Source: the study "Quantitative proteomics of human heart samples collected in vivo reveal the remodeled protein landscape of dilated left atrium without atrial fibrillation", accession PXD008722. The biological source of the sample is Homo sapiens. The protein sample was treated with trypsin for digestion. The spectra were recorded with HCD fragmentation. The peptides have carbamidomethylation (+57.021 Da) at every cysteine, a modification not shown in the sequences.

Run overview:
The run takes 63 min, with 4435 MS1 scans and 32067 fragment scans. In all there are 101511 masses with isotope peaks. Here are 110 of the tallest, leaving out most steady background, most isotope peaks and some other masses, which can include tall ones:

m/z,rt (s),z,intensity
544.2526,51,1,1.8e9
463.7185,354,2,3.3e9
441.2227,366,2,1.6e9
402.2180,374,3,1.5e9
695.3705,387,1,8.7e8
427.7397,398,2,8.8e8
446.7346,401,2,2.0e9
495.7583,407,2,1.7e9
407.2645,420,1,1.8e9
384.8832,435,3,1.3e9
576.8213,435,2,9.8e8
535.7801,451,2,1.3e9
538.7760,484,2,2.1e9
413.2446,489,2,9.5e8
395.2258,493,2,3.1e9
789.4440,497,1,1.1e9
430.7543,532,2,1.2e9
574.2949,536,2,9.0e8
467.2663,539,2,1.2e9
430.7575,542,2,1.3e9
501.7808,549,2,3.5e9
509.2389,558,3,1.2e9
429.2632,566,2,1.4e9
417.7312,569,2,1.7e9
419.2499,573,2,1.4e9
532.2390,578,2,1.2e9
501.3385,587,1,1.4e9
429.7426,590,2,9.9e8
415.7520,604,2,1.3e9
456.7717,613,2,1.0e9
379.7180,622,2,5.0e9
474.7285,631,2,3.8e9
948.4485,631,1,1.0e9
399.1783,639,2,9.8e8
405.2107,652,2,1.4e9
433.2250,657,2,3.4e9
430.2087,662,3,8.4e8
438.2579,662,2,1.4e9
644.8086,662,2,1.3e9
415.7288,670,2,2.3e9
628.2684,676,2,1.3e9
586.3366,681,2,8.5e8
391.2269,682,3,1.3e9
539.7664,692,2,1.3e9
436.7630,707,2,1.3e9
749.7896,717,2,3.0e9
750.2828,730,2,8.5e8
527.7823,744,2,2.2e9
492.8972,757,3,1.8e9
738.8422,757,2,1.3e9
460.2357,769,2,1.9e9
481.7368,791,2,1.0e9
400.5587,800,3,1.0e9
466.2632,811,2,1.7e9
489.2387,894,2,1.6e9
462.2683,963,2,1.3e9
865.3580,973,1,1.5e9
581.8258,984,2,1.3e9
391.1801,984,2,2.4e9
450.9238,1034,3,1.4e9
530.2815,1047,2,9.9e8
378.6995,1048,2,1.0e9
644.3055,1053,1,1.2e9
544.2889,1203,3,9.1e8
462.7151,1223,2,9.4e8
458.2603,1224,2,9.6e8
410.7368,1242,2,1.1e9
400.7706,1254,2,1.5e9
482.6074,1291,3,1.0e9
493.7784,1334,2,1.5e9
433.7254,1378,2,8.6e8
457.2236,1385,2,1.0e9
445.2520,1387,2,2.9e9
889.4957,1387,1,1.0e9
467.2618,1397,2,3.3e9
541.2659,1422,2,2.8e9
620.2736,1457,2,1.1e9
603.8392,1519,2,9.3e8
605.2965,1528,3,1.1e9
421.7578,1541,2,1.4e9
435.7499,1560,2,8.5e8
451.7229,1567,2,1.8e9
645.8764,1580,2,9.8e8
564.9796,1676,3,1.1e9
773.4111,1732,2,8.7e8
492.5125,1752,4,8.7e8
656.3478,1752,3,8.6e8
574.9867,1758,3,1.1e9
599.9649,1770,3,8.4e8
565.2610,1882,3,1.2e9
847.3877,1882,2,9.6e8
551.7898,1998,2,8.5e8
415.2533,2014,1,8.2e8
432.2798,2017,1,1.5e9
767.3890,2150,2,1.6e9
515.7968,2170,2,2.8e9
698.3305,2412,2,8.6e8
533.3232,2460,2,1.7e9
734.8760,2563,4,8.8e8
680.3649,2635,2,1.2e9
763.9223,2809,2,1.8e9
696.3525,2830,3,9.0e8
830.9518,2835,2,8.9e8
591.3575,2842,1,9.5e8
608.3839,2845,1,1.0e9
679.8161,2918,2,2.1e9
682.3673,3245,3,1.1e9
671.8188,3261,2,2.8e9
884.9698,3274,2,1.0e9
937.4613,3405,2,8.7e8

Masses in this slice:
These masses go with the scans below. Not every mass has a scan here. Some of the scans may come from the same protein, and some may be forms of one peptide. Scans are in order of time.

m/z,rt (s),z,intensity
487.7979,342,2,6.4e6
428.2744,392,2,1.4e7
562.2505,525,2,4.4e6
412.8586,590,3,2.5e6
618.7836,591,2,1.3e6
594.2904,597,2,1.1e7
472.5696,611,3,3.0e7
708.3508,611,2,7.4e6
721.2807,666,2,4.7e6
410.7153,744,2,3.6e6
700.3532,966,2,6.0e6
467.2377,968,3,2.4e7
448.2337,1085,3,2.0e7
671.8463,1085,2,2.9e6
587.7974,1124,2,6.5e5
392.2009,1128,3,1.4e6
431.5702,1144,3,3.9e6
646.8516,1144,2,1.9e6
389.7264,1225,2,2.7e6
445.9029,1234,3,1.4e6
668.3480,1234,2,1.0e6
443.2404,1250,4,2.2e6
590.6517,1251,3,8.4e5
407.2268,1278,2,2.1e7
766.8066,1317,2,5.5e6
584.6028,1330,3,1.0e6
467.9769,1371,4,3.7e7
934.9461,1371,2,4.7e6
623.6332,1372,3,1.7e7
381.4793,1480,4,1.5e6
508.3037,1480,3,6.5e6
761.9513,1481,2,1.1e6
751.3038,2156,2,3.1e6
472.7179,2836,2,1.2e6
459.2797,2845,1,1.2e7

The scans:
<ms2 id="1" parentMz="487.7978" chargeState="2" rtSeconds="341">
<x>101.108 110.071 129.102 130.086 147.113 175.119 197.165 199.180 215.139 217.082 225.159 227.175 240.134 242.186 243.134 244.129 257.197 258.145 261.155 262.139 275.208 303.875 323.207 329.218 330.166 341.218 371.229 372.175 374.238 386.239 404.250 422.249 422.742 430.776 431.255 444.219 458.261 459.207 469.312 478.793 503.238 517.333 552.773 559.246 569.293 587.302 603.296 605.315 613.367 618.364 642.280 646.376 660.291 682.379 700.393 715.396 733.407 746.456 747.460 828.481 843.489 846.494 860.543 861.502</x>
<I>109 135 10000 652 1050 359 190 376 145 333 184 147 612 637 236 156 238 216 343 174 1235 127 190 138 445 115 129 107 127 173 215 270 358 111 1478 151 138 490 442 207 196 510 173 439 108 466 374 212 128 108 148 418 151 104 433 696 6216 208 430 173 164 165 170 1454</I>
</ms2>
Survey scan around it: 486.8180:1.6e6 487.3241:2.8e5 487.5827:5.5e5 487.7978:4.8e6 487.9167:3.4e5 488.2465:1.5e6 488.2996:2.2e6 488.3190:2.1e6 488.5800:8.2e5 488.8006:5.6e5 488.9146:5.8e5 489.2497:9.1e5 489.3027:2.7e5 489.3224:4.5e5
Peptide call: IKSELEKK
Estimated probability: 99%
From: Serine/threonine-protein kinase MRCK beta (CDC42BPB, Q9Y5S2)
Identified fragments: {"101.108": "imm(K)", "129.102": "y1-18", "130.086": "y1-17", "147.113": "y1", "215.139": "EL-28 internal", "217.082": "SE internal", "225.159": "b2-17", "240.134": "EK-18 internal", "242.186": "b2", "243.134": "EL internal", "257.197": "y2-18", "258.145": "EK internal", "275.208": "y2", "329.218": "b3", "330.166": "SEL internal", "371.229": "LEK internal", "372.175": "ELE internal", "386.239": "y3-18", "404.250": "y3", "422.249": "y7-18^2", "422.742": "y7-17^2", "431.255": "y7^2", "458.261": "b4", "459.207": "SELE internal", "478.793": "p-18^2", "517.333": "y4", "646.376": "y5", "682.379": "b6-18", "700.393": "b6", "715.396": "y6-18", "733.407": "y6", "828.481": "b7", "843.489": "y7-18", "861.502": "y7"}

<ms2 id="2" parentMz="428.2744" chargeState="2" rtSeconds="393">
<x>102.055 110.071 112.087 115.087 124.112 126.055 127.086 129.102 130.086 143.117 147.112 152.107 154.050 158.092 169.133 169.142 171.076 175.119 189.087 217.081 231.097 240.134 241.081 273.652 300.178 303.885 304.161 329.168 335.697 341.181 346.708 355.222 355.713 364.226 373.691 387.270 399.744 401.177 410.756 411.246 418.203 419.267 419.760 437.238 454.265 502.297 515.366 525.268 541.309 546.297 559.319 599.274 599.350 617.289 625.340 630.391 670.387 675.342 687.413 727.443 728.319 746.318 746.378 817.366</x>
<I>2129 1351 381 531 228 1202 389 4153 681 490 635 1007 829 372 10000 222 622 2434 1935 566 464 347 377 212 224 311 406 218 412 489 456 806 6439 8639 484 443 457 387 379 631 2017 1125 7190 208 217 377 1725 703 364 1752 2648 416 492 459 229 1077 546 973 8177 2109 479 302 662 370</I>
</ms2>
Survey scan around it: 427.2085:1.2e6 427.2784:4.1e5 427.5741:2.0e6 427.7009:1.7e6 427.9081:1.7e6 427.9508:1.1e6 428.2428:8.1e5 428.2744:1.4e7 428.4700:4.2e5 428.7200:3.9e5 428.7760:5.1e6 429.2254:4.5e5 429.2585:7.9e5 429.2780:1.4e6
Peptide call: KPDLKVR
Estimated probability: 99%
From: Probable cation-transporting ATPase 13A4 (ATP13A4, Q4VNC1)
Identified fragments: {"112.087": "imm(R-17)", "158.092": "y1-17", "175.119": "y1", "341.181": "b3", "355.222": "y6-18^2", "355.713": "y6-17^2", "364.226": "y6^2", "419.267": "p-18^2", "419.760": "p-17^2", "437.238": "b4-17", "454.265": "b4", "515.366": "y4", "630.391": "y5", "727.443": "y6"}

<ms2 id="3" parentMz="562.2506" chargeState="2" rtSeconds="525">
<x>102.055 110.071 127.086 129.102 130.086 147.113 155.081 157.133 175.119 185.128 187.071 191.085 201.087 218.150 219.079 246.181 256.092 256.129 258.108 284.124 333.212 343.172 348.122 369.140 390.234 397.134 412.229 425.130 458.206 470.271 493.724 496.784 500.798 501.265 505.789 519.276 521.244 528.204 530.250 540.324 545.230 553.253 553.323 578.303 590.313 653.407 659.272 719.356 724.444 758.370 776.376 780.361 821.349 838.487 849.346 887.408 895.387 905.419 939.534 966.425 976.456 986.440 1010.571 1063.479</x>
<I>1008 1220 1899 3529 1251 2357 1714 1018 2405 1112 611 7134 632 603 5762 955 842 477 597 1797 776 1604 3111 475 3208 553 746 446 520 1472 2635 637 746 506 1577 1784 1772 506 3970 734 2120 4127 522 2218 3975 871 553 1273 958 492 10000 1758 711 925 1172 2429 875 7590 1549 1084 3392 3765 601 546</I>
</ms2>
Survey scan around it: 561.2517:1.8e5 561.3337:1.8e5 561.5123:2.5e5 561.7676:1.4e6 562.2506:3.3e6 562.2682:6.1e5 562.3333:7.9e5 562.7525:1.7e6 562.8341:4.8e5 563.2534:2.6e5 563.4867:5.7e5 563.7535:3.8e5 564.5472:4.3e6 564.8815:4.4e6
Peptide call: M[Oxidation]AEGEAEGSVK
Estimated probability: 99%
From: Optineurin (OPTN, Q96CV9)
Identified fragments: {"102.055": "imm(E)", "129.102": "y1-18", "130.086": "y1-17", "147.113": "y1", "155.081": "b2-64", "187.071": "EG internal", "191.085": "a2", "201.087": "AE internal", "219.079": "b2", "246.181": "y2", "258.108": "AEG internal", "284.124": "b3-64", "333.212": "y3", "348.122": "b3", "390.234": "y4", "501.265": "y5-18", "519.276": "y5", "530.250": "p-64^2", "590.313": "y6", "719.356": "y7", "758.370": "y8-18", "776.376": "y8", "887.408": "y9-18", "905.419": "y9", "976.456": "y10"}

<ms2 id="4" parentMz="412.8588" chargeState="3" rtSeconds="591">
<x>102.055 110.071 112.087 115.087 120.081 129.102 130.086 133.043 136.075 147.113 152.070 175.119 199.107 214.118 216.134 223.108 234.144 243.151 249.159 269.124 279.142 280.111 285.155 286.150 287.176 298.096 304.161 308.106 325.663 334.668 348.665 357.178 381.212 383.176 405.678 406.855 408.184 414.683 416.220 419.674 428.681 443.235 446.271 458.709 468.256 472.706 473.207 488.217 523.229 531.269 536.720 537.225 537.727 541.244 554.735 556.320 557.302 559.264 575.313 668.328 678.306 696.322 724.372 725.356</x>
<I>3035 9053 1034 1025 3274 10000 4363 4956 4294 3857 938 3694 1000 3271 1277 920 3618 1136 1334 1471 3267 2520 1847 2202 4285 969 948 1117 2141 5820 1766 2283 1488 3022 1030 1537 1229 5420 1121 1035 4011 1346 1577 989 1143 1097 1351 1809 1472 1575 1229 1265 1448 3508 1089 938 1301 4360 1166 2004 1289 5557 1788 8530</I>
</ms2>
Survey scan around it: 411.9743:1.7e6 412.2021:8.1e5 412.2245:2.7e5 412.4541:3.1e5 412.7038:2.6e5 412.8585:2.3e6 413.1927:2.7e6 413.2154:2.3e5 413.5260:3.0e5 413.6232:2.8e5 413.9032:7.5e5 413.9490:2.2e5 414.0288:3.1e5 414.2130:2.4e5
Peptide call: ERICHCFSK
Estimated probability: 99%
From: DnaJ homolog subfamily C member 3 (DNAJC3, Q13217)
Identified fragments: {"102.055": "a1", "110.071": "imm(H)", "112.087": "imm(R-17)", "120.081": "imm(F)", "129.102": "y1-18", "130.086": "y1-17", "133.043": "imm(C(cam))", "147.113": "y1", "216.134": "y2-18", "234.144": "y2", "269.124": "b2-17", "286.150": "b2", "348.665": "b5^2", "381.212": "y3", "406.855": "p-18^3", "428.681": "b6^2", "523.229": "y4-18", "531.269": "a4", "536.720": "b8-18^2", "537.225": "b8-18^2 M+1", "537.727": "b8-18^2 M+2", "541.244": "y4", "559.264": "b4", "668.328": "a5", "678.306": "y5", "696.322": "b5"}

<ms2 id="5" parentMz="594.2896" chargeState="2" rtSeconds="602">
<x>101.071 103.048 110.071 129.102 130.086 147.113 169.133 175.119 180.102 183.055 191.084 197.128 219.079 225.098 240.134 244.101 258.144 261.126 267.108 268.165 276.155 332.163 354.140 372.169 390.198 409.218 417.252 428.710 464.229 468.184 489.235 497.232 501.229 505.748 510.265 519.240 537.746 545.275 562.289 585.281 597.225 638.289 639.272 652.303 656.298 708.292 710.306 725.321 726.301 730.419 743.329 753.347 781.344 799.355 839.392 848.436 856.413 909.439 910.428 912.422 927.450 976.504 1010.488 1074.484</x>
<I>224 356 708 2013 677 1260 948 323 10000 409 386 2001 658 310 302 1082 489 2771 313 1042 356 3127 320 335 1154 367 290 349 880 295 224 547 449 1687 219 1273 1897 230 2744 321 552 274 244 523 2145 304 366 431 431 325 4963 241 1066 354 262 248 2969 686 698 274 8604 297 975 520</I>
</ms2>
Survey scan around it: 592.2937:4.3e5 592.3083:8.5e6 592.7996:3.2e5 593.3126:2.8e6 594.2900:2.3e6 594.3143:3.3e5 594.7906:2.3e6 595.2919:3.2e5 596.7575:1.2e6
Peptide call: LM[Oxidation]ALSHENEK
Estimated probability: 99%
From: Optineurin (OPTN, Q96CV9)
Identified fragments: {"110.071": "imm(H)", "129.102": "y1-18", "130.086": "y1-17", "147.113": "y1", "191.084": "M[Oxidation]A-28 internal", "197.128": "b2-64", "219.079": "M[Oxidation]A internal", "225.098": "SH internal", "258.144": "y2-18", "261.126": "b2", "267.108": "HE internal", "268.165": "b3-64", "276.155": "y2", "332.163": "b3", "354.140": "SHE internal", "372.169": "y6^2", "390.198": "y3", "409.218": "ALSH internal", "428.710": "y7^2", "464.229": "y8^2", "468.184": "SHEN internal", "501.229": "y4-18", "505.748": "y9-64^2", "519.240": "y4", "537.746": "y9^2", "562.289": "p-64^2", "585.281": "p-18^2", "638.289": "y5-18", "639.272": "y5-17", "656.298": "y5", "725.321": "y6-18", "726.301": "y6-17", "743.329": "y6", "839.392": "y7-17", "856.413": "y7", "909.439": "y8-18", "910.428": "y8-17", "912.422": "b8", "927.450": "y8", "1010.488": "y9-64", "1074.484": "y9"}

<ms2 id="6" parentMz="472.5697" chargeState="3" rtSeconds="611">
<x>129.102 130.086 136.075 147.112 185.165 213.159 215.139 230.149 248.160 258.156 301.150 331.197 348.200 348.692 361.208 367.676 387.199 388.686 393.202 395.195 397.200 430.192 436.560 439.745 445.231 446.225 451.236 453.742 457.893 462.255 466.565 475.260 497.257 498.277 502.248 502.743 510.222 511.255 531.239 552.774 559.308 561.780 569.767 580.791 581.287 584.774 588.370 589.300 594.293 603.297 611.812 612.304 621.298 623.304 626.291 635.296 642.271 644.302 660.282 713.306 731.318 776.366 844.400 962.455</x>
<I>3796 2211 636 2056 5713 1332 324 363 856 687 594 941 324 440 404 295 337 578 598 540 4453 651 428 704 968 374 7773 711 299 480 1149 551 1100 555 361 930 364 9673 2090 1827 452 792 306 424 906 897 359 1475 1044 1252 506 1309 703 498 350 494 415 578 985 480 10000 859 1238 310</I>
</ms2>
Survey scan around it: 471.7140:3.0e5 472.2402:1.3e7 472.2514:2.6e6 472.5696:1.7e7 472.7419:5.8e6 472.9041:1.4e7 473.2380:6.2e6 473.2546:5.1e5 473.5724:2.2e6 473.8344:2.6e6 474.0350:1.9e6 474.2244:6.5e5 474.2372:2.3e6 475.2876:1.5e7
Peptide call: RTTRYDIDM[Oxidation]TK
Estimated probability: 99%
From: NADH dehydrogenase [ubiquinone] iron-sulfur protein 8, mitochondrial (NDUFS8, O00217)
Identified fragments: {"129.102": "y1-18", "130.086": "y1-17", "136.075": "imm(Y)", "147.112": "y1", "230.149": "y2-18", "248.160": "y2", "258.156": "b2", "331.197": "y3-64", "388.686": "b6-17^2", "395.195": "y3", "397.200": "b6^2", "445.231": "b7-17^2", "446.225": "y4-64", "451.236": "p-64^3", "453.742": "b7^2", "466.565": "p-18^3", "498.277": "b4-17", "502.248": "b8-18^2", "502.743": "b8-17^2", "510.222": "y4", "511.255": "b8^2", "559.308": "y5-64", "584.774": "b9^2", "621.298": "y10-18^2", "623.304": "y5", "626.291": "b10-18^2", "635.296": "b10^2", "776.366": "b6-17"}

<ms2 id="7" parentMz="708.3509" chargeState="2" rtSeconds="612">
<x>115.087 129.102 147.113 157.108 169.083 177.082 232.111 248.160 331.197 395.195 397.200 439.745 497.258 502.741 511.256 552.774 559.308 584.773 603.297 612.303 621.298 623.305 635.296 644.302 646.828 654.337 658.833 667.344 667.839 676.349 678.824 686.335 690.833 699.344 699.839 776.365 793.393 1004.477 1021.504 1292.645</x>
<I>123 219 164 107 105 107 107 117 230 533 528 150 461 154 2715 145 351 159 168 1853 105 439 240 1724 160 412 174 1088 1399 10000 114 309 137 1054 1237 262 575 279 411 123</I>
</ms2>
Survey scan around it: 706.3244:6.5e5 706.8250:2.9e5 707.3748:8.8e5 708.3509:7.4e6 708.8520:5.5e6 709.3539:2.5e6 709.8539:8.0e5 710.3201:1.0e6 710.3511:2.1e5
The same neutral mass as scan 6, at another charge and at about the same time. The peaks in common include scan 6's b6^2, b8^2, b9^2, b10^2, y1, y2, y3 and y5.
Peptide call: RTTRYDIDM[Oxidation]TK
Estimated probability: 90%
From: NADH dehydrogenase [ubiquinone] iron-sulfur protein 8, mitochondrial (NDUFS8, O00217)
Identified fragments: {"129.102": "y1-18", "147.113": "y1", "248.160": "y2", "331.197": "y3-64", "395.195": "y3", "397.200": "b6^2", "502.741": "b8-17^2", "511.256": "b8^2", "559.308": "y5-64", "584.773": "b9^2", "621.298": "y10-18^2", "623.305": "y5", "635.296": "b10^2", "676.349": "p-64^2", "699.344": "p-18^2", "699.839": "p-17^2", "776.365": "b6-17", "793.393": "b6", "1004.477": "b8-17", "1021.504": "b8"}

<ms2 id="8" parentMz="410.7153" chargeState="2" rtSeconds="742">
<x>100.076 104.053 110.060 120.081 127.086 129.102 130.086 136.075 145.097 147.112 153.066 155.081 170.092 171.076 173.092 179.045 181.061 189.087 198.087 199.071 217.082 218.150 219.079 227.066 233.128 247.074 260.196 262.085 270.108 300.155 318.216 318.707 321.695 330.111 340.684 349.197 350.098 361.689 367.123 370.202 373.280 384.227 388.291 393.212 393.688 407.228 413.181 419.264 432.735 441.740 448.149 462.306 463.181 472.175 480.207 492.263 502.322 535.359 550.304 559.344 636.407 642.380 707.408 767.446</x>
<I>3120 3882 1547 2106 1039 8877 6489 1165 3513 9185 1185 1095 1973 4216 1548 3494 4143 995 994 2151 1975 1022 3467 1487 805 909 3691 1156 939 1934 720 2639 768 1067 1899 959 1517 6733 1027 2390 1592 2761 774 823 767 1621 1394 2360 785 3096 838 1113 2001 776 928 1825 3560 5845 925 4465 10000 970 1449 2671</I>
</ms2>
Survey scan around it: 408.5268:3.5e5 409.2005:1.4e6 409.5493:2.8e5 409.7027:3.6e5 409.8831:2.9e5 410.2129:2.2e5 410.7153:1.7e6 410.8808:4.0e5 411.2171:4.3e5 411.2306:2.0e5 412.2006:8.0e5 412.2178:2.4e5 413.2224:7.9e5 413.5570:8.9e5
Peptide call: NM[Oxidation]GEILK
Estimated probability: 99%
From: 2-iminobutanoate/2-iminopropanoate deaminase (RIDA, P52758)
Identified fragments: {"104.053": "imm(M)", "129.102": "y1-18", "130.086": "y1-17", "147.112": "y1", "198.087": "b2-64", "260.196": "y2", "262.085": "b2", "300.155": "GEI internal", "373.280": "y3", "448.149": "b4", "502.322": "y4", "559.344": "y5", "642.380": "y6-64"}

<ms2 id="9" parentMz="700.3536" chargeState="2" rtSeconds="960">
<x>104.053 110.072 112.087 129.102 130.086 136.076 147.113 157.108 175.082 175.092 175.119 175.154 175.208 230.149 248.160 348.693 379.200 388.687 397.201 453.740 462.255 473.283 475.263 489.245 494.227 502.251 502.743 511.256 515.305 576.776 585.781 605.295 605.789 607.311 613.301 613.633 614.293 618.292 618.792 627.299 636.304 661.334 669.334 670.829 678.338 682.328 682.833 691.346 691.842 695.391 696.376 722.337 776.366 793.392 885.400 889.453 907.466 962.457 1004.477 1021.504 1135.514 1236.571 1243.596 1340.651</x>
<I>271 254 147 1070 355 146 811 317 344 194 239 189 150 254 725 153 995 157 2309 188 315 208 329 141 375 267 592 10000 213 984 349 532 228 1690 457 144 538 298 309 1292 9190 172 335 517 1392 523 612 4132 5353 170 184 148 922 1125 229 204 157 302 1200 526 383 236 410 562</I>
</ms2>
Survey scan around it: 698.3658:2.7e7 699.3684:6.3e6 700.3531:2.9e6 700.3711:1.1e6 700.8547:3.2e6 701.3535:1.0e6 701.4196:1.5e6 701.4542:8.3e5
Compared with scan 7, this peptide measures about 15.99 Da lighter. The peaks in common include scan 7's b6, b6^2, b8, b8^2, y1 and y2. Shifted by that mass, divided by the ion's charge: scan 7's b9^2 to 576.776, b10^2 to 627.299, y3 to 379.200, y5 to 607.311.
Peptide call: RTTRYDIDMTK
Estimated probability: 99%
From: NADH dehydrogenase [ubiquinone] iron-sulfur protein 8, mitochondrial (NDUFS8, O00217)
Identified fragments: {"104.053": "imm(M)", "112.087": "imm(R-17)", "129.102": "y1-18", "130.086": "y1-17", "136.076": "imm(Y)", "147.113": "y1", "230.149": "y2-18", "248.160": "y2", "379.200": "y3", "388.687": "b6-17^2", "397.201": "b6^2", "453.740": "b7^2", "494.227": "y4", "502.251": "b8-18^2", "502.743": "b8-17^2", "511.256": "b8^2", "515.305": "b4", "576.776": "b9^2", "607.311": "y5", "613.301": "y10-18^2", "618.292": "b10-18^2", "618.792": "b10-17^2", "627.299": "b10^2", "661.334": "b5-17", "691.346": "p-18^2", "691.842": "p-17^2", "722.337": "y6", "776.366": "b6-17", "793.392": "b6", "885.400": "y7", "889.453": "b7-17", "1004.477": "b8-17", "1021.504": "b8", "1135.514": "b9-17", "1236.571": "b10-17", "1243.596": "y10"}

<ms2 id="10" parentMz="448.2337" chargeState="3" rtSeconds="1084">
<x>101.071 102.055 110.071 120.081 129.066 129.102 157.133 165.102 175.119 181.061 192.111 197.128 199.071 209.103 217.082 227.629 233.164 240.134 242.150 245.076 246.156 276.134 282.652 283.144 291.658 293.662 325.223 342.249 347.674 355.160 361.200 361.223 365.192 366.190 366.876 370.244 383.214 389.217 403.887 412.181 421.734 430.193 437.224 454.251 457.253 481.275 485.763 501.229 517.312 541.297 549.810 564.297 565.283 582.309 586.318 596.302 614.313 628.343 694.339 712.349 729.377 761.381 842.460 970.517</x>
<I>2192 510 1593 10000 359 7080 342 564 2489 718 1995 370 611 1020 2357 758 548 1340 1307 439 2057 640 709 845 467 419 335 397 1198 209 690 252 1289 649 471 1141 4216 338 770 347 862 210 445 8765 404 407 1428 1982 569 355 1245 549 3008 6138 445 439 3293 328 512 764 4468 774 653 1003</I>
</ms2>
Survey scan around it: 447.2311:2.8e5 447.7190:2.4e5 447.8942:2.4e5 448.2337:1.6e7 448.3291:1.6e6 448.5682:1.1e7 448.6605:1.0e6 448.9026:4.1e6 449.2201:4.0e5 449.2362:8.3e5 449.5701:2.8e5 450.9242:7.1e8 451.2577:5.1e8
Peptide call: DEKGALFQAHAR
Estimated probability: 99%
From: Acyl-coenzyme A thioesterase 2, mitochondrial (ACOT2, P49753) (or a close relative)
Identified fragments: {"101.071": "imm(Q)", "102.055": "imm(E)", "110.071": "imm(H)", "120.081": "imm(F)", "129.066": "GA internal", "175.119": "y1", "192.111": "y3^2", "209.103": "AH internal", "217.082": "a2", "227.629": "y4^2", "242.150": "GAL internal", "245.076": "b2", "246.156": "y2", "276.134": "FQ internal", "283.144": "y5-17^2", "291.658": "y5^2", "355.160": "b3-18", "365.192": "y6^2", "366.190": "y3-17", "366.876": "y10^3", "370.244": "KGAL internal", "383.214": "y3", "389.217": "LFQ internal", "412.181": "b4-18", "421.734": "y7^2", "430.193": "b4", "437.224": "y4-17", "454.251": "y4", "457.253": "y8^2", "485.763": "y9^2", "501.229": "b5", "541.297": "y10-17^2", "549.810": "y10^2", "565.283": "y5-17", "582.309": "y5", "586.318": "a6", "596.302": "b6-18", "614.313": "b6", "712.349": "y6-17", "729.377": "y6", "761.381": "b7", "842.460": "y7", "970.517": "y9"}

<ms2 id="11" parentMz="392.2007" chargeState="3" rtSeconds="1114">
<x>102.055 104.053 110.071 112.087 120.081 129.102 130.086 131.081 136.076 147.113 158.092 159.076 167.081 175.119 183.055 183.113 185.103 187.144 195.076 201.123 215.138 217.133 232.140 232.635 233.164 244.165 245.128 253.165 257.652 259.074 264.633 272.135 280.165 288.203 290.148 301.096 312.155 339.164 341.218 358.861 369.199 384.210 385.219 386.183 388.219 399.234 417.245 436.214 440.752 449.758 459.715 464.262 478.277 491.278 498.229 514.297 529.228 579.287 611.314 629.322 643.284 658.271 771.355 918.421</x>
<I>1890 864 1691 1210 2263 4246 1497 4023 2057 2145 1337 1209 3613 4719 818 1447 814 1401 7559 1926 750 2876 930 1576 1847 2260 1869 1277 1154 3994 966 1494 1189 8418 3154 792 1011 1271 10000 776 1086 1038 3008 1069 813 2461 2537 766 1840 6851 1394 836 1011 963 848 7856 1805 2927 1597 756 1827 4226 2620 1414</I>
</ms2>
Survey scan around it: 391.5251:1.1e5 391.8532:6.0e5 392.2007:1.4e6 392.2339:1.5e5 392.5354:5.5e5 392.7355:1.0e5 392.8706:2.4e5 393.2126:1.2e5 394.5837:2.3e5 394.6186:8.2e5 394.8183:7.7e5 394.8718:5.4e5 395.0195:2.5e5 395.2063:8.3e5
Peptide call: EM[Oxidation]LRDPELR
Estimated probability: 99%
From: Serine/threonine-protein kinase MRCK beta (CDC42BPB, Q9Y5S2)
Identified fragments: {"102.055": "a1", "104.053": "imm(M)", "112.087": "imm(R-17)", "158.092": "y1-17", "175.119": "y1", "257.652": "y4^2", "259.074": "b2-18", "264.633": "b4-18^2", "288.203": "y2", "384.210": "y6-18^2", "385.219": "LRD internal", "399.234": "y3-18", "417.245": "y3", "440.752": "y7-18^2", "449.758": "y7^2", "498.229": "RDPE internal", "514.297": "y4", "611.314": "y5-18", "629.322": "y5", "643.284": "b5-18"}

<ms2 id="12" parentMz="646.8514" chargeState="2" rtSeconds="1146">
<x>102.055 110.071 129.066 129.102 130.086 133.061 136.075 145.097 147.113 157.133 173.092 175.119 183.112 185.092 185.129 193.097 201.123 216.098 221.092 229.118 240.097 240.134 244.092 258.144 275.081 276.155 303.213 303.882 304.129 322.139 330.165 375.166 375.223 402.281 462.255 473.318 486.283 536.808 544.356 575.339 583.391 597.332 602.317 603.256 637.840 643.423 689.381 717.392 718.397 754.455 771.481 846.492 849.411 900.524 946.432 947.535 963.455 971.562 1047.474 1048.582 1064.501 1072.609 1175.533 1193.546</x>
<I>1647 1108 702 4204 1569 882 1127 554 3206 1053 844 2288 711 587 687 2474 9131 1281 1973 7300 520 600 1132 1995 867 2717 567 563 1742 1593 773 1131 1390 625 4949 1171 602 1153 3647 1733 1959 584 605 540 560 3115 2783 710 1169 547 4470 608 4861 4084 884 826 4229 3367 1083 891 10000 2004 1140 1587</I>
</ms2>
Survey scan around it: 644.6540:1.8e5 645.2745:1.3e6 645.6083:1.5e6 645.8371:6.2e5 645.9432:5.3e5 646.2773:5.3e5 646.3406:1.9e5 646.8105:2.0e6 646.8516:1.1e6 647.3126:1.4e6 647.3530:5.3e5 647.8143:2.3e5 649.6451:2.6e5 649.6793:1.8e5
Peptide call: GYTAEQVAAVKR
Estimated probability: 99%
From: DnaJ homolog subfamily B member 12 (DNAJB12, Q9NXW2)
Identified fragments: {"102.055": "imm(E)", "136.075": "imm(Y)", "175.119": "y1", "193.097": "a2", "221.092": "b2", "303.213": "y2", "304.129": "b3-18", "322.139": "b3", "375.166": "b4-18", "402.281": "y3", "473.318": "y4", "486.283": "y9^2", "536.808": "y10^2", "544.356": "y5", "637.840": "p-18^2", "643.423": "y6", "754.455": "y7-17", "771.481": "y7", "900.524": "y8", "971.562": "y9", "1072.609": "y10"}
Likely interfering peptide: VETNCNLSVEK (2+), giving y1 147.113, b2 229.118, y2 276.155, b3 330.165, y3 375.223, y4 462.255, y5 575.339, y6 689.381, y7 849.411, y8 963.455, y9 1064.501, y10 1193.546

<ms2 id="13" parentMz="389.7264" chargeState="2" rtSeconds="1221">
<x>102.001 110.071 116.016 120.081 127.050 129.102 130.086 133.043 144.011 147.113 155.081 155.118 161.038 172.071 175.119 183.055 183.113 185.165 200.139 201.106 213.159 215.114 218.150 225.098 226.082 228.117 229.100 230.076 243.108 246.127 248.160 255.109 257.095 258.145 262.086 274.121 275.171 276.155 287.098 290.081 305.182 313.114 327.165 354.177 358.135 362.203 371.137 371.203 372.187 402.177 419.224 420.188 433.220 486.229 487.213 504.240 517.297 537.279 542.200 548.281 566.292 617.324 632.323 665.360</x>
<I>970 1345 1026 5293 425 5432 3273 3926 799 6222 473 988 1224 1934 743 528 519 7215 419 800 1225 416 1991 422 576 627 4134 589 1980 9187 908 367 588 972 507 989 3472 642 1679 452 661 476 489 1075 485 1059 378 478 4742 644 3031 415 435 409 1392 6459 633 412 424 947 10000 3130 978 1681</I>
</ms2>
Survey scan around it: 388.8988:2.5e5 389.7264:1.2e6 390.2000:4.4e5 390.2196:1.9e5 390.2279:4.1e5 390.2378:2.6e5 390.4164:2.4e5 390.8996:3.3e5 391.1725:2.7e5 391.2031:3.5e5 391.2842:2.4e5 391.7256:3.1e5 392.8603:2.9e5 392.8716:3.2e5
Peptide call: no peptide assigned

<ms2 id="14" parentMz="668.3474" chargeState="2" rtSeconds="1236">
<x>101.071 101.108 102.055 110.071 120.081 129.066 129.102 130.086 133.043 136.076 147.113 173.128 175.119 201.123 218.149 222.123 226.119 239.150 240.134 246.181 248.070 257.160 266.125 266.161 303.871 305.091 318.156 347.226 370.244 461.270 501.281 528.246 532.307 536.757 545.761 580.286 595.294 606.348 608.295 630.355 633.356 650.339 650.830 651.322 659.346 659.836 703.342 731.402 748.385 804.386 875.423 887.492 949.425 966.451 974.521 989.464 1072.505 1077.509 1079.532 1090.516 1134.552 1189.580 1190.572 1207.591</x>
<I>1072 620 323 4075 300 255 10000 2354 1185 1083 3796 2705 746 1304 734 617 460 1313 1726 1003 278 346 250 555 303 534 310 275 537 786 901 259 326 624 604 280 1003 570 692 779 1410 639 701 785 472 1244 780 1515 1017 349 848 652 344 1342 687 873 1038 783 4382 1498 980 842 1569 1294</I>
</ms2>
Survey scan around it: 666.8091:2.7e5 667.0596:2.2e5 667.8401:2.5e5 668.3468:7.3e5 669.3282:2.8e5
Peptide call: KQLW[Dioxidation]DTANTVK
Estimated probability: 90%
From: Glycogen [starch] synthase, muscle (GYS1, P13807)
Identified fragments: {"101.071": "imm(Q)", "101.108": "a1", "129.102": "y1-18", "130.086": "y1-17", "147.113": "y1", "173.128": "TV-28 internal", "201.123": "TV internal", "239.150": "b2-18", "240.134": "b2-17", "246.181": "y2", "257.160": "b2", "347.226": "y3", "370.244": "b3", "461.270": "y4", "532.307": "y5", "536.757": "b9-18^2", "545.761": "b9^2", "595.294": "b10^2", "633.356": "y6", "659.346": "p-18^2", "659.836": "p-17^2", "703.342": "b5", "748.385": "y7", "804.386": "b6", "875.423": "b7", "949.425": "y8-17", "966.451": "y8", "989.464": "b8", "1072.505": "b9-18", "1079.532": "y9", "1090.516": "b9", "1189.580": "b10", "1190.572": "y10-17", "1207.591": "y10"}

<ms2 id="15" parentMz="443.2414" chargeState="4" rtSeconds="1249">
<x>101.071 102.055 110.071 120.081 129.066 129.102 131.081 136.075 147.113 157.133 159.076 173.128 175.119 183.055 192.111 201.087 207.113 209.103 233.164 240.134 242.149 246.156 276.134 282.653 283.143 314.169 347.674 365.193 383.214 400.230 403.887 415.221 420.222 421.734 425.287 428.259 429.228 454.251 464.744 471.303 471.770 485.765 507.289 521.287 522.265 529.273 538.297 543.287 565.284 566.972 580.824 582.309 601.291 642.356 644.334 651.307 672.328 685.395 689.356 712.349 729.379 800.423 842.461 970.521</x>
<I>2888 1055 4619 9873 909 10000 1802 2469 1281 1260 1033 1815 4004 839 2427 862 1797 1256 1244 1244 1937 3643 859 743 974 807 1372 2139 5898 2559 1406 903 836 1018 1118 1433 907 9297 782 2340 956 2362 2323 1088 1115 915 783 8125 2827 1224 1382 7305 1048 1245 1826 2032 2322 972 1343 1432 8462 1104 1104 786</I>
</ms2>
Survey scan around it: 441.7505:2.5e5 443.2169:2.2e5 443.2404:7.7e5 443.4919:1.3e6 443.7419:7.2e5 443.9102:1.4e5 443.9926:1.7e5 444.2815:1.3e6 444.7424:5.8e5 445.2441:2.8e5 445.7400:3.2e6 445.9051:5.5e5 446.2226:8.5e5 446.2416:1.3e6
Against scan 10, this peptide measures about 427.26 Da heavier. Recurring here: that scan's y4, y5, y6, y6^2, y7, y7^2, y9 and y9^2. Shifted by that mass: that scan's b2 to 672.328 (b6 here).
Peptide call: ASLRDEKGALFQAHAR
Estimated probability: 99%
From: Acyl-coenzyme A thioesterase 2, mitochondrial (ACOT2, P49753) (or a close relative)
Identified fragments: {"101.071": "imm(Q)", "102.055": "imm(E)", "110.071": "imm(H)", "120.081": "imm(F)", "129.066": "GA internal", "131.081": "a2", "159.076": "b2", "175.119": "y1", "192.111": "y3^2", "209.103": "AH internal", "242.149": "GAL internal", "246.156": "y2", "276.134": "FQ internal", "283.143": "y5-17^2", "365.193": "y6^2", "383.214": "y3", "420.222": "b8-18^2", "421.734": "y7^2", "428.259": "b4", "429.228": "b8^2", "454.251": "y4", "464.744": "b9^2", "485.765": "y9^2", "521.287": "b10^2", "529.273": "RDEK internal", "543.287": "b5", "565.284": "y5-17", "566.972": "y15^3", "582.309": "y5", "644.334": "a6", "672.328": "b6", "712.349": "y6-17", "729.379": "y6", "800.423": "b7", "842.461": "y7", "970.521": "y9"}

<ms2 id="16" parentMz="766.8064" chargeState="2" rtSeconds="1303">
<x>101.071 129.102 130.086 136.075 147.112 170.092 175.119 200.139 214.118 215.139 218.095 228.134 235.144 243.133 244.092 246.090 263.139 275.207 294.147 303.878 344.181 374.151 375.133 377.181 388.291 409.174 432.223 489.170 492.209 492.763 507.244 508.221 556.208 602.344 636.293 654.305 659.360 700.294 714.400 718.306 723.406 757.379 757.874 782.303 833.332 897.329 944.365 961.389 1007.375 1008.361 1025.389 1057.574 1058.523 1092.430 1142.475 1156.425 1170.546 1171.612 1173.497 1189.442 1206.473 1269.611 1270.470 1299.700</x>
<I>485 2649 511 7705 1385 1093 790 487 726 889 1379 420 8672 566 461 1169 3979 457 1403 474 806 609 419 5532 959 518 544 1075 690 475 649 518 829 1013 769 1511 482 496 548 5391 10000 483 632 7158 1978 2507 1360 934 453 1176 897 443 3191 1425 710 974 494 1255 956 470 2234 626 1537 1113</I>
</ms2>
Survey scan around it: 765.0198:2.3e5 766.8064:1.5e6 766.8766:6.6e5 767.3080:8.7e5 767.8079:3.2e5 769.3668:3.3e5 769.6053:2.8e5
Peptide call: YVNMQDPEM[Oxidation]DM[Oxidation]K
Estimated probability: 99%
From: NADH dehydrogenase [ubiquinone] iron-sulfur protein 8, mitochondrial (NDUFS8, O00217)
Identified fragments: {"101.071": "imm(Q)", "129.102": "y1-18", "130.086": "y1-17", "136.075": "imm(Y)", "147.112": "y1", "214.118": "VN internal", "218.095": "NM-28 internal", "235.144": "a2", "244.092": "QD internal", "246.090": "NM internal", "263.139": "b2", "294.147": "y2", "375.133": "MQD internal", "377.181": "b3", "409.174": "y3", "492.209": "y4-64", "508.221": "b4", "556.208": "y4", "718.306": "y6-64", "782.303": "y6", "833.332": "y7-64", "897.329": "y7", "961.389": "y8-64", "1007.375": "y8-18", "1008.361": "y8-17", "1025.389": "y8", "1092.430": "y9-64", "1156.425": "y9", "1206.473": "y10-64", "1270.470": "y10"}

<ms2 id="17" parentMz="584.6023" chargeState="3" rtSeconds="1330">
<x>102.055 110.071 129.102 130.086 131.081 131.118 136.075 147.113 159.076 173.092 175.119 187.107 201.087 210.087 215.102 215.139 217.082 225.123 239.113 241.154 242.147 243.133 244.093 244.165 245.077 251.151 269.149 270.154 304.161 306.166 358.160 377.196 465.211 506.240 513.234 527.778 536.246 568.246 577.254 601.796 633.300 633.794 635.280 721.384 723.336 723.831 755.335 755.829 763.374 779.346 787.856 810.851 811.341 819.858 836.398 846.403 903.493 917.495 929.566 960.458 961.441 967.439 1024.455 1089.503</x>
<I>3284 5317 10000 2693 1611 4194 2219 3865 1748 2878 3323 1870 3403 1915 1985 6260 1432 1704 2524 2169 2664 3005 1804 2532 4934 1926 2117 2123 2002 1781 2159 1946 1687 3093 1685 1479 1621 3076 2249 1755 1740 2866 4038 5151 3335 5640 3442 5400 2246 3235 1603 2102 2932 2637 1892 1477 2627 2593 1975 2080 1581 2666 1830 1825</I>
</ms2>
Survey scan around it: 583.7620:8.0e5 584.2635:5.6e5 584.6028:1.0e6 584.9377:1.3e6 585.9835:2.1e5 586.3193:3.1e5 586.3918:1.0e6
Peptide call: LQDEIQ[Deamidated]NM[Oxidation]KEEMAR
Estimated probability: 85%
Next best: LQDEIQN[Deamidated]M[Oxidation]KEEMAR, probability 5%
These differ only in where the modification sits.
From: Vimentin (VIM, P08670)
Identified fragments (best match): {"102.055": "imm(E)", "175.119": "y1", "225.123": "b2-17", "242.147": "b2", "358.160": "DEI internal", "377.196": "y3", "506.240": "y4", "568.246": "y9-18^2", "577.254": "y9^2", "601.796": "y10-64^2", "633.794": "y10^2", "635.280": "y5", "723.831": "y12-64^2", "755.829": "y12^2", "763.374": "y6", "787.856": "y13-64^2", "810.851": "y13-18^2", "811.341": "y13-17^2", "819.858": "y13^2", "960.458": "y8-64", "1024.455": "y8", "1089.503": "y9-64"}

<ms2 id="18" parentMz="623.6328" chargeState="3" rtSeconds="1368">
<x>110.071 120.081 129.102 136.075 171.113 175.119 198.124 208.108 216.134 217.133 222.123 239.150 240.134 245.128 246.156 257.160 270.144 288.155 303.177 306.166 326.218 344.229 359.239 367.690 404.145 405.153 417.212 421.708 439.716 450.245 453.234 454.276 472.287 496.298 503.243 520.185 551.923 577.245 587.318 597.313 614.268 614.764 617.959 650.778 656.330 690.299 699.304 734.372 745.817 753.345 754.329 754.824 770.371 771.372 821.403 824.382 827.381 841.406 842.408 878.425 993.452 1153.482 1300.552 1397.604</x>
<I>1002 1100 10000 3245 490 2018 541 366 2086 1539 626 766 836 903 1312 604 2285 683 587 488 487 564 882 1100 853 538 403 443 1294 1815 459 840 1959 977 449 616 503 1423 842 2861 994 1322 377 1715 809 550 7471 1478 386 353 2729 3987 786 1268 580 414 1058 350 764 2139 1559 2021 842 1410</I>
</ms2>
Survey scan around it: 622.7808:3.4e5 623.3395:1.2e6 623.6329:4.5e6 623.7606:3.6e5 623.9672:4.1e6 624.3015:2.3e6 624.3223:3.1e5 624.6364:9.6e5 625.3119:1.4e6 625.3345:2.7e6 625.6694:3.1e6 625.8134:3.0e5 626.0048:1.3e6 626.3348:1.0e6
Peptide call: SKKQPFCDGSHFFQR
Estimated probability: 99%
From: CDGSH iron-sulfur domain-containing protein 3, mitochondrial (CISD3, P0C7P0)
Identified fragments: {"110.071": "imm(H)", "120.081": "imm(F)", "175.119": "y1", "198.124": "b2-18", "216.134": "b2", "217.133": "PF-28 internal", "245.128": "PF internal", "257.160": "KQ internal", "303.177": "y2", "326.218": "b3-18", "344.229": "b3", "367.690": "y5^2", "439.716": "y7^2", "450.245": "y3", "454.276": "b4-18", "472.287": "b4", "520.185": "PFCD internal", "551.923": "y13^3", "577.245": "y9^2", "597.313": "y4", "617.959": "p-17^3", "650.778": "y10^2", "690.299": "y11-18^2", "699.304": "y11^2", "734.372": "y5", "754.329": "y12-18^2", "754.824": "y12-17^2", "821.403": "y6", "827.381": "y13^2", "878.425": "y7", "993.452": "y8", "1153.482": "y9", "1300.552": "y10", "1397.604": "y11"}

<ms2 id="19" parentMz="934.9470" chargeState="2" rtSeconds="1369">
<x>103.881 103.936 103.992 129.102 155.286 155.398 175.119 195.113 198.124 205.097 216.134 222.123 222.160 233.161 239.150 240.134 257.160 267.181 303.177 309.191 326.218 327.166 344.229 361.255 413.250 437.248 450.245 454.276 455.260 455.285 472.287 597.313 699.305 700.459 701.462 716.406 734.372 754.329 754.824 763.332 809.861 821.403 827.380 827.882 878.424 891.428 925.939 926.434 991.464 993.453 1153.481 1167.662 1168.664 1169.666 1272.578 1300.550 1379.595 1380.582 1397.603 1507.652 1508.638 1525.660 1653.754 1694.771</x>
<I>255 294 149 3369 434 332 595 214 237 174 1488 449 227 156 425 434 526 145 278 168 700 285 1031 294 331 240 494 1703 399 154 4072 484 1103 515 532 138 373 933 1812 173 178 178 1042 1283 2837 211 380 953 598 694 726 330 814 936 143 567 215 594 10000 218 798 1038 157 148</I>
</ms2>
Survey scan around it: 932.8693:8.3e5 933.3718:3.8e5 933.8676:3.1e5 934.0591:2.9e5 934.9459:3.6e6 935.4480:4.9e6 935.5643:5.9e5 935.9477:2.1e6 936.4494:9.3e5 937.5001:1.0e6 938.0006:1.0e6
The same neutral mass as scan 18, in a different charge state and at about the same time. Recurring here: scan 18's y6, y7, y8, y9, y10, y11, y11^2 and y13^2.
Peptide call: SKKQPFCDGSHFFQR
Estimated probability: 99%
From: CDGSH iron-sulfur domain-containing protein 3, mitochondrial (CISD3, P0C7P0)
Identified fragments: {"175.119": "y1", "198.124": "b2-18", "216.134": "b2", "257.160": "KQ internal", "303.177": "y2", "326.218": "b3-18", "344.229": "b3", "450.245": "y3", "454.276": "b4-18", "455.260": "b4-17", "472.287": "b4", "597.313": "y4", "699.305": "y11^2", "716.406": "b6", "734.372": "y5", "754.329": "y12-18^2", "754.824": "y12-17^2", "763.332": "y12^2", "821.403": "y6", "827.380": "y13^2", "827.882": "y13^2 M+1", "878.424": "y7", "891.428": "y14^2", "925.939": "p-18^2", "926.434": "p-17^2", "991.464": "b8", "993.453": "y8", "1153.481": "y9", "1272.578": "b11", "1300.550": "y10", "1379.595": "y11-18", "1380.582": "y11-17", "1397.603": "y11", "1507.652": "y12-18", "1508.638": "y12-17", "1525.660": "y12", "1653.754": "y13", "1694.771": "b14"}

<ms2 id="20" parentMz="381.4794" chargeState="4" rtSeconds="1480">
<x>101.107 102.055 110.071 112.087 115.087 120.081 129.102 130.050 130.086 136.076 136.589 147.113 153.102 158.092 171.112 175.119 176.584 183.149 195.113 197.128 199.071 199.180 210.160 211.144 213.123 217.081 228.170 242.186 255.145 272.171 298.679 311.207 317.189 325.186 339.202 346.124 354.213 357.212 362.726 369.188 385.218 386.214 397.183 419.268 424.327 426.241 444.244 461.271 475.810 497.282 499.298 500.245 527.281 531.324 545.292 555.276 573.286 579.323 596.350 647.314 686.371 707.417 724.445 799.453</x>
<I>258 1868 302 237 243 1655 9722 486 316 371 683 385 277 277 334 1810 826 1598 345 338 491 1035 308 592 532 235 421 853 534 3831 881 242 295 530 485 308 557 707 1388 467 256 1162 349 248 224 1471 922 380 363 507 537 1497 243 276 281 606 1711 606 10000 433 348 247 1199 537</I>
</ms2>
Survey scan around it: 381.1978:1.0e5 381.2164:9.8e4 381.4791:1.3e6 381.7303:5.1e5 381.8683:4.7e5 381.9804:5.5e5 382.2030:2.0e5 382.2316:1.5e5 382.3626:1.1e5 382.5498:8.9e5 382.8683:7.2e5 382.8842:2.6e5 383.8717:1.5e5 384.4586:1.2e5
Peptide call: KVESELIKPINPR
Estimated probability: 99%
From: Vitamin K-dependent protein S (PROS1, P07225)
Identified fragments: {"101.107": "a1", "102.055": "imm(E)", "112.087": "imm(R-17)", "136.589": "y2^2", "158.092": "y1-17", "175.119": "y1", "199.071": "ES-18 internal", "210.160": "b2-18", "211.144": "b2-17", "217.081": "ES internal", "228.170": "b2", "242.186": "IK internal", "255.145": "y2-17", "272.171": "y2", "298.679": "y5^2", "325.186": "PIN internal", "339.202": "b3-18", "346.124": "ESE internal", "354.213": "y6-17^2", "357.212": "b3", "362.726": "y6^2", "369.188": "y3-17", "386.214": "y3", "419.268": "y7^2", "444.244": "b4", "475.810": "y8^2", "499.298": "y4", "531.324": "y9-18^2", "545.292": "a5", "555.276": "b5-18", "573.286": "b5", "579.323": "y5-17", "596.350": "y5", "686.371": "b6", "707.417": "y6-17", "724.445": "y6", "799.453": "b7"}

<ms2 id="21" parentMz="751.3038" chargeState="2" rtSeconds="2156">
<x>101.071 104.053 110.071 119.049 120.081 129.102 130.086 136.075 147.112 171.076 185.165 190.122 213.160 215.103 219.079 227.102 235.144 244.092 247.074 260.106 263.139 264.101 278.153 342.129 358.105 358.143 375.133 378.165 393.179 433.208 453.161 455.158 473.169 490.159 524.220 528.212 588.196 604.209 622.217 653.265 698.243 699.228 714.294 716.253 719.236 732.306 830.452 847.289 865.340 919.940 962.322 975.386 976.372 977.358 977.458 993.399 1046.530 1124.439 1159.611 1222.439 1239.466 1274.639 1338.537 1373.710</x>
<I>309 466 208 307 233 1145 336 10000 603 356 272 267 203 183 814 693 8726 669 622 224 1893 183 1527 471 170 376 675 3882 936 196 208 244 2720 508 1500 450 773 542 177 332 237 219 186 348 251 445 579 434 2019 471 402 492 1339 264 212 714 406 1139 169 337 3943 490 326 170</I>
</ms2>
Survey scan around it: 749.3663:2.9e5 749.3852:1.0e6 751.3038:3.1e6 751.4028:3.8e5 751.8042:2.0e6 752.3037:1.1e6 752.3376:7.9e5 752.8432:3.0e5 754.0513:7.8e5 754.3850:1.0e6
Compared with scan 16, this peptide measures about 31.01 Da lighter. Shared peaks include that scan's b2 and y1. Moved by the same mass: scan 16's y10 to 1239.466.
Peptide call: YVN[Deamidated]MQDPEMDMK
Estimated probability: 99%
From: NADH dehydrogenase [ubiquinone] iron-sulfur protein 8, mitochondrial (NDUFS8, O00217)
Identified fragments: {"101.071": "imm(Q)", "104.053": "imm(M)", "129.102": "y1-18", "130.086": "y1-17", "136.075": "imm(Y)", "147.112": "y1", "215.103": "VN[Deamidated] internal", "219.079": "N[Deamidated]M-28 internal", "227.102": "PE internal", "235.144": "a2", "244.092": "QD internal", "247.074": "N[Deamidated]M internal", "260.106": "MQ internal", "263.139": "b2", "278.153": "y2", "342.129": "DPE internal", "358.143": "PEM internal", "375.133": "N[Deamidated]MQ internal", "378.165": "b3", "393.179": "y3", "473.169": "DPEM internal", "490.159": "N[Deamidated]MQD internal", "524.220": "y4", "604.209": "PEMDM internal", "653.265": "y5", "732.306": "y6-18", "865.340": "y7", "975.386": "y8-18", "976.372": "y8-17", "993.399": "y8", "1124.439": "y9", "1222.439": "y10-17", "1239.466": "y10", "1338.537": "y11"}

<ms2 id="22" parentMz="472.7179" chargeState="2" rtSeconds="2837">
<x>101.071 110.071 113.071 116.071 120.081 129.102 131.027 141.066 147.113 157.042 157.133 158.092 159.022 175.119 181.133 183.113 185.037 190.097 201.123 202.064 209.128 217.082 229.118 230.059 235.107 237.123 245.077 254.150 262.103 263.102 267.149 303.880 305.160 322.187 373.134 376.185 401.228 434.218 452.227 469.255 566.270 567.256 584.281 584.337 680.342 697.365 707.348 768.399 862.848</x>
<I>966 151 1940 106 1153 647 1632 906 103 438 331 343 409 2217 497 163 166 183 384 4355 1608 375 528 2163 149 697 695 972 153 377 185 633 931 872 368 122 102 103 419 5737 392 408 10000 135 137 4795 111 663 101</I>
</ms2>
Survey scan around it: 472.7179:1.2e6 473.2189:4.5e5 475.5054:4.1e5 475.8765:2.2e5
Peptide call: TCVDFFR
Estimated probability: 90%
From: LETM1 domain-containing protein LETM2, mitochondrial (LETM2, Q2VYF4)
Identified fragments: {"120.081": "imm(F)", "158.092": "y1-17", "175.119": "y1", "235.107": "DF-28 internal", "263.102": "DF internal", "305.160": "y2-17", "322.187": "y2", "452.227": "y3-17", "469.255": "y3", "566.270": "y4-18", "567.256": "y4-17", "584.281": "y4"}

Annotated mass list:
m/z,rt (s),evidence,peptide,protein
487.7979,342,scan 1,IKSELEKK,CDC42BPB
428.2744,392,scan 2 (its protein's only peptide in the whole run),KPDLKVR,ATP13A4 (rests on one peptide)
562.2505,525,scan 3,M[Oxidation]AEGEAEGSVK,OPTN
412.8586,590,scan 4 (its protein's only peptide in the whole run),ERICHCFSK,DNAJC3 (rests on one peptide)
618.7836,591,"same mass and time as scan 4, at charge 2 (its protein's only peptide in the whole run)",ERICHCFSK,DNAJC3 (rests on one peptide)
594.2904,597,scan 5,LM[Oxidation]ALSHENEK,OPTN
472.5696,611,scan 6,RTTRYDIDM[Oxidation]TK,NDUFS8
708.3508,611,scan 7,RTTRYDIDM[Oxidation]TK,NDUFS8
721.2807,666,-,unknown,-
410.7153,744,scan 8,NM[Oxidation]GEILK,RIDA
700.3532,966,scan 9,RTTRYDIDMTK,NDUFS8
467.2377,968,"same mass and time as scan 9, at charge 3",RTTRYDIDMTK,NDUFS8
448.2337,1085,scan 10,DEKGALFQAHAR,ACOT2 (or a close relative)
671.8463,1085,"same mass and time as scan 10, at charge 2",DEKGALFQAHAR,ACOT2 (or a close relative)
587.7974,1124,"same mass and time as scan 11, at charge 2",EM[Oxidation]LRDPELR,CDC42BPB
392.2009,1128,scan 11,EM[Oxidation]LRDPELR,CDC42BPB
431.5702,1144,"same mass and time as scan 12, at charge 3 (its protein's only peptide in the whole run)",GYTAEQVAAVKR,DNAJB12 (rests on one peptide)
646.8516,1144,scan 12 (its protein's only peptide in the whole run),GYTAEQVAAVKR,DNAJB12 (rests on one peptide)
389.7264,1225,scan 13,unknown,-
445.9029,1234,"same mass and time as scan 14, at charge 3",KQLW[Dioxidation]DTANTVK,GYS1
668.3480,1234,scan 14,KQLW[Dioxidation]DTANTVK,GYS1
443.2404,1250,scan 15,ASLRDEKGALFQAHAR,ACOT2 (or a close relative)
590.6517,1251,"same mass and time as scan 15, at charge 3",ASLRDEKGALFQAHAR,ACOT2 (or a close relative)
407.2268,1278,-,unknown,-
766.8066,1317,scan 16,YVNMQDPEM[Oxidation]DM[Oxidation]K,NDUFS8
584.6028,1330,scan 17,LQDEIQ[Deamidated]NM[Oxidation]KEEMAR (site uncertain),VIM
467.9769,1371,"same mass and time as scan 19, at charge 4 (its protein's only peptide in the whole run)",SKKQPFCDGSHFFQR,CISD3 (rests on one peptide)
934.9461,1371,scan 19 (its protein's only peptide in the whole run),SKKQPFCDGSHFFQR,CISD3 (rests on one peptide)
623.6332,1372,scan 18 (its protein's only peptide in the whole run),SKKQPFCDGSHFFQR,CISD3 (rests on one peptide)
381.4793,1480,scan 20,KVESELIKPINPR,PROS1
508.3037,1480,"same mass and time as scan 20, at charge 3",KVESELIKPINPR,PROS1
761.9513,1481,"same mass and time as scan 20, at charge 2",KVESELIKPINPR,PROS1
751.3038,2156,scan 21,YVN[Deamidated]MQDPEMDMK,NDUFS8
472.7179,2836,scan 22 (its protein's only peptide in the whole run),TCVDFFR,LETM2 (rests on one peptide)
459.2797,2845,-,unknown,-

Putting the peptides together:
- Scans 1 and 11: 2 peptides of Serine/threonine-protein kinase MRCK beta (CDC42BPB, Q9Y5S2). These scans cover residues 686-693 and 1571-1579 of its 1711 residues.
- Scans 3 and 5: 2 peptides of Optineurin (OPTN, Q96CV9). These scans cover residues 97-106 and 183-193 of its 577 residues.
- Scans 6, 7, 9, 16 and 21: 2 peptides of NADH dehydrogenase [ubiquinone] iron-sulfur protein 8, mitochondrial (NDUFS8, O00217). These scans cover residues 38-49 and 139-149 of its 210 residues.
- Scans 10 and 15: 2 peptides of Acyl-coenzyme A thioesterase 2, mitochondrial (ACOT2, P49753). These scans cover residues 98-113 of its 483 residues. Each could also come from a close relative.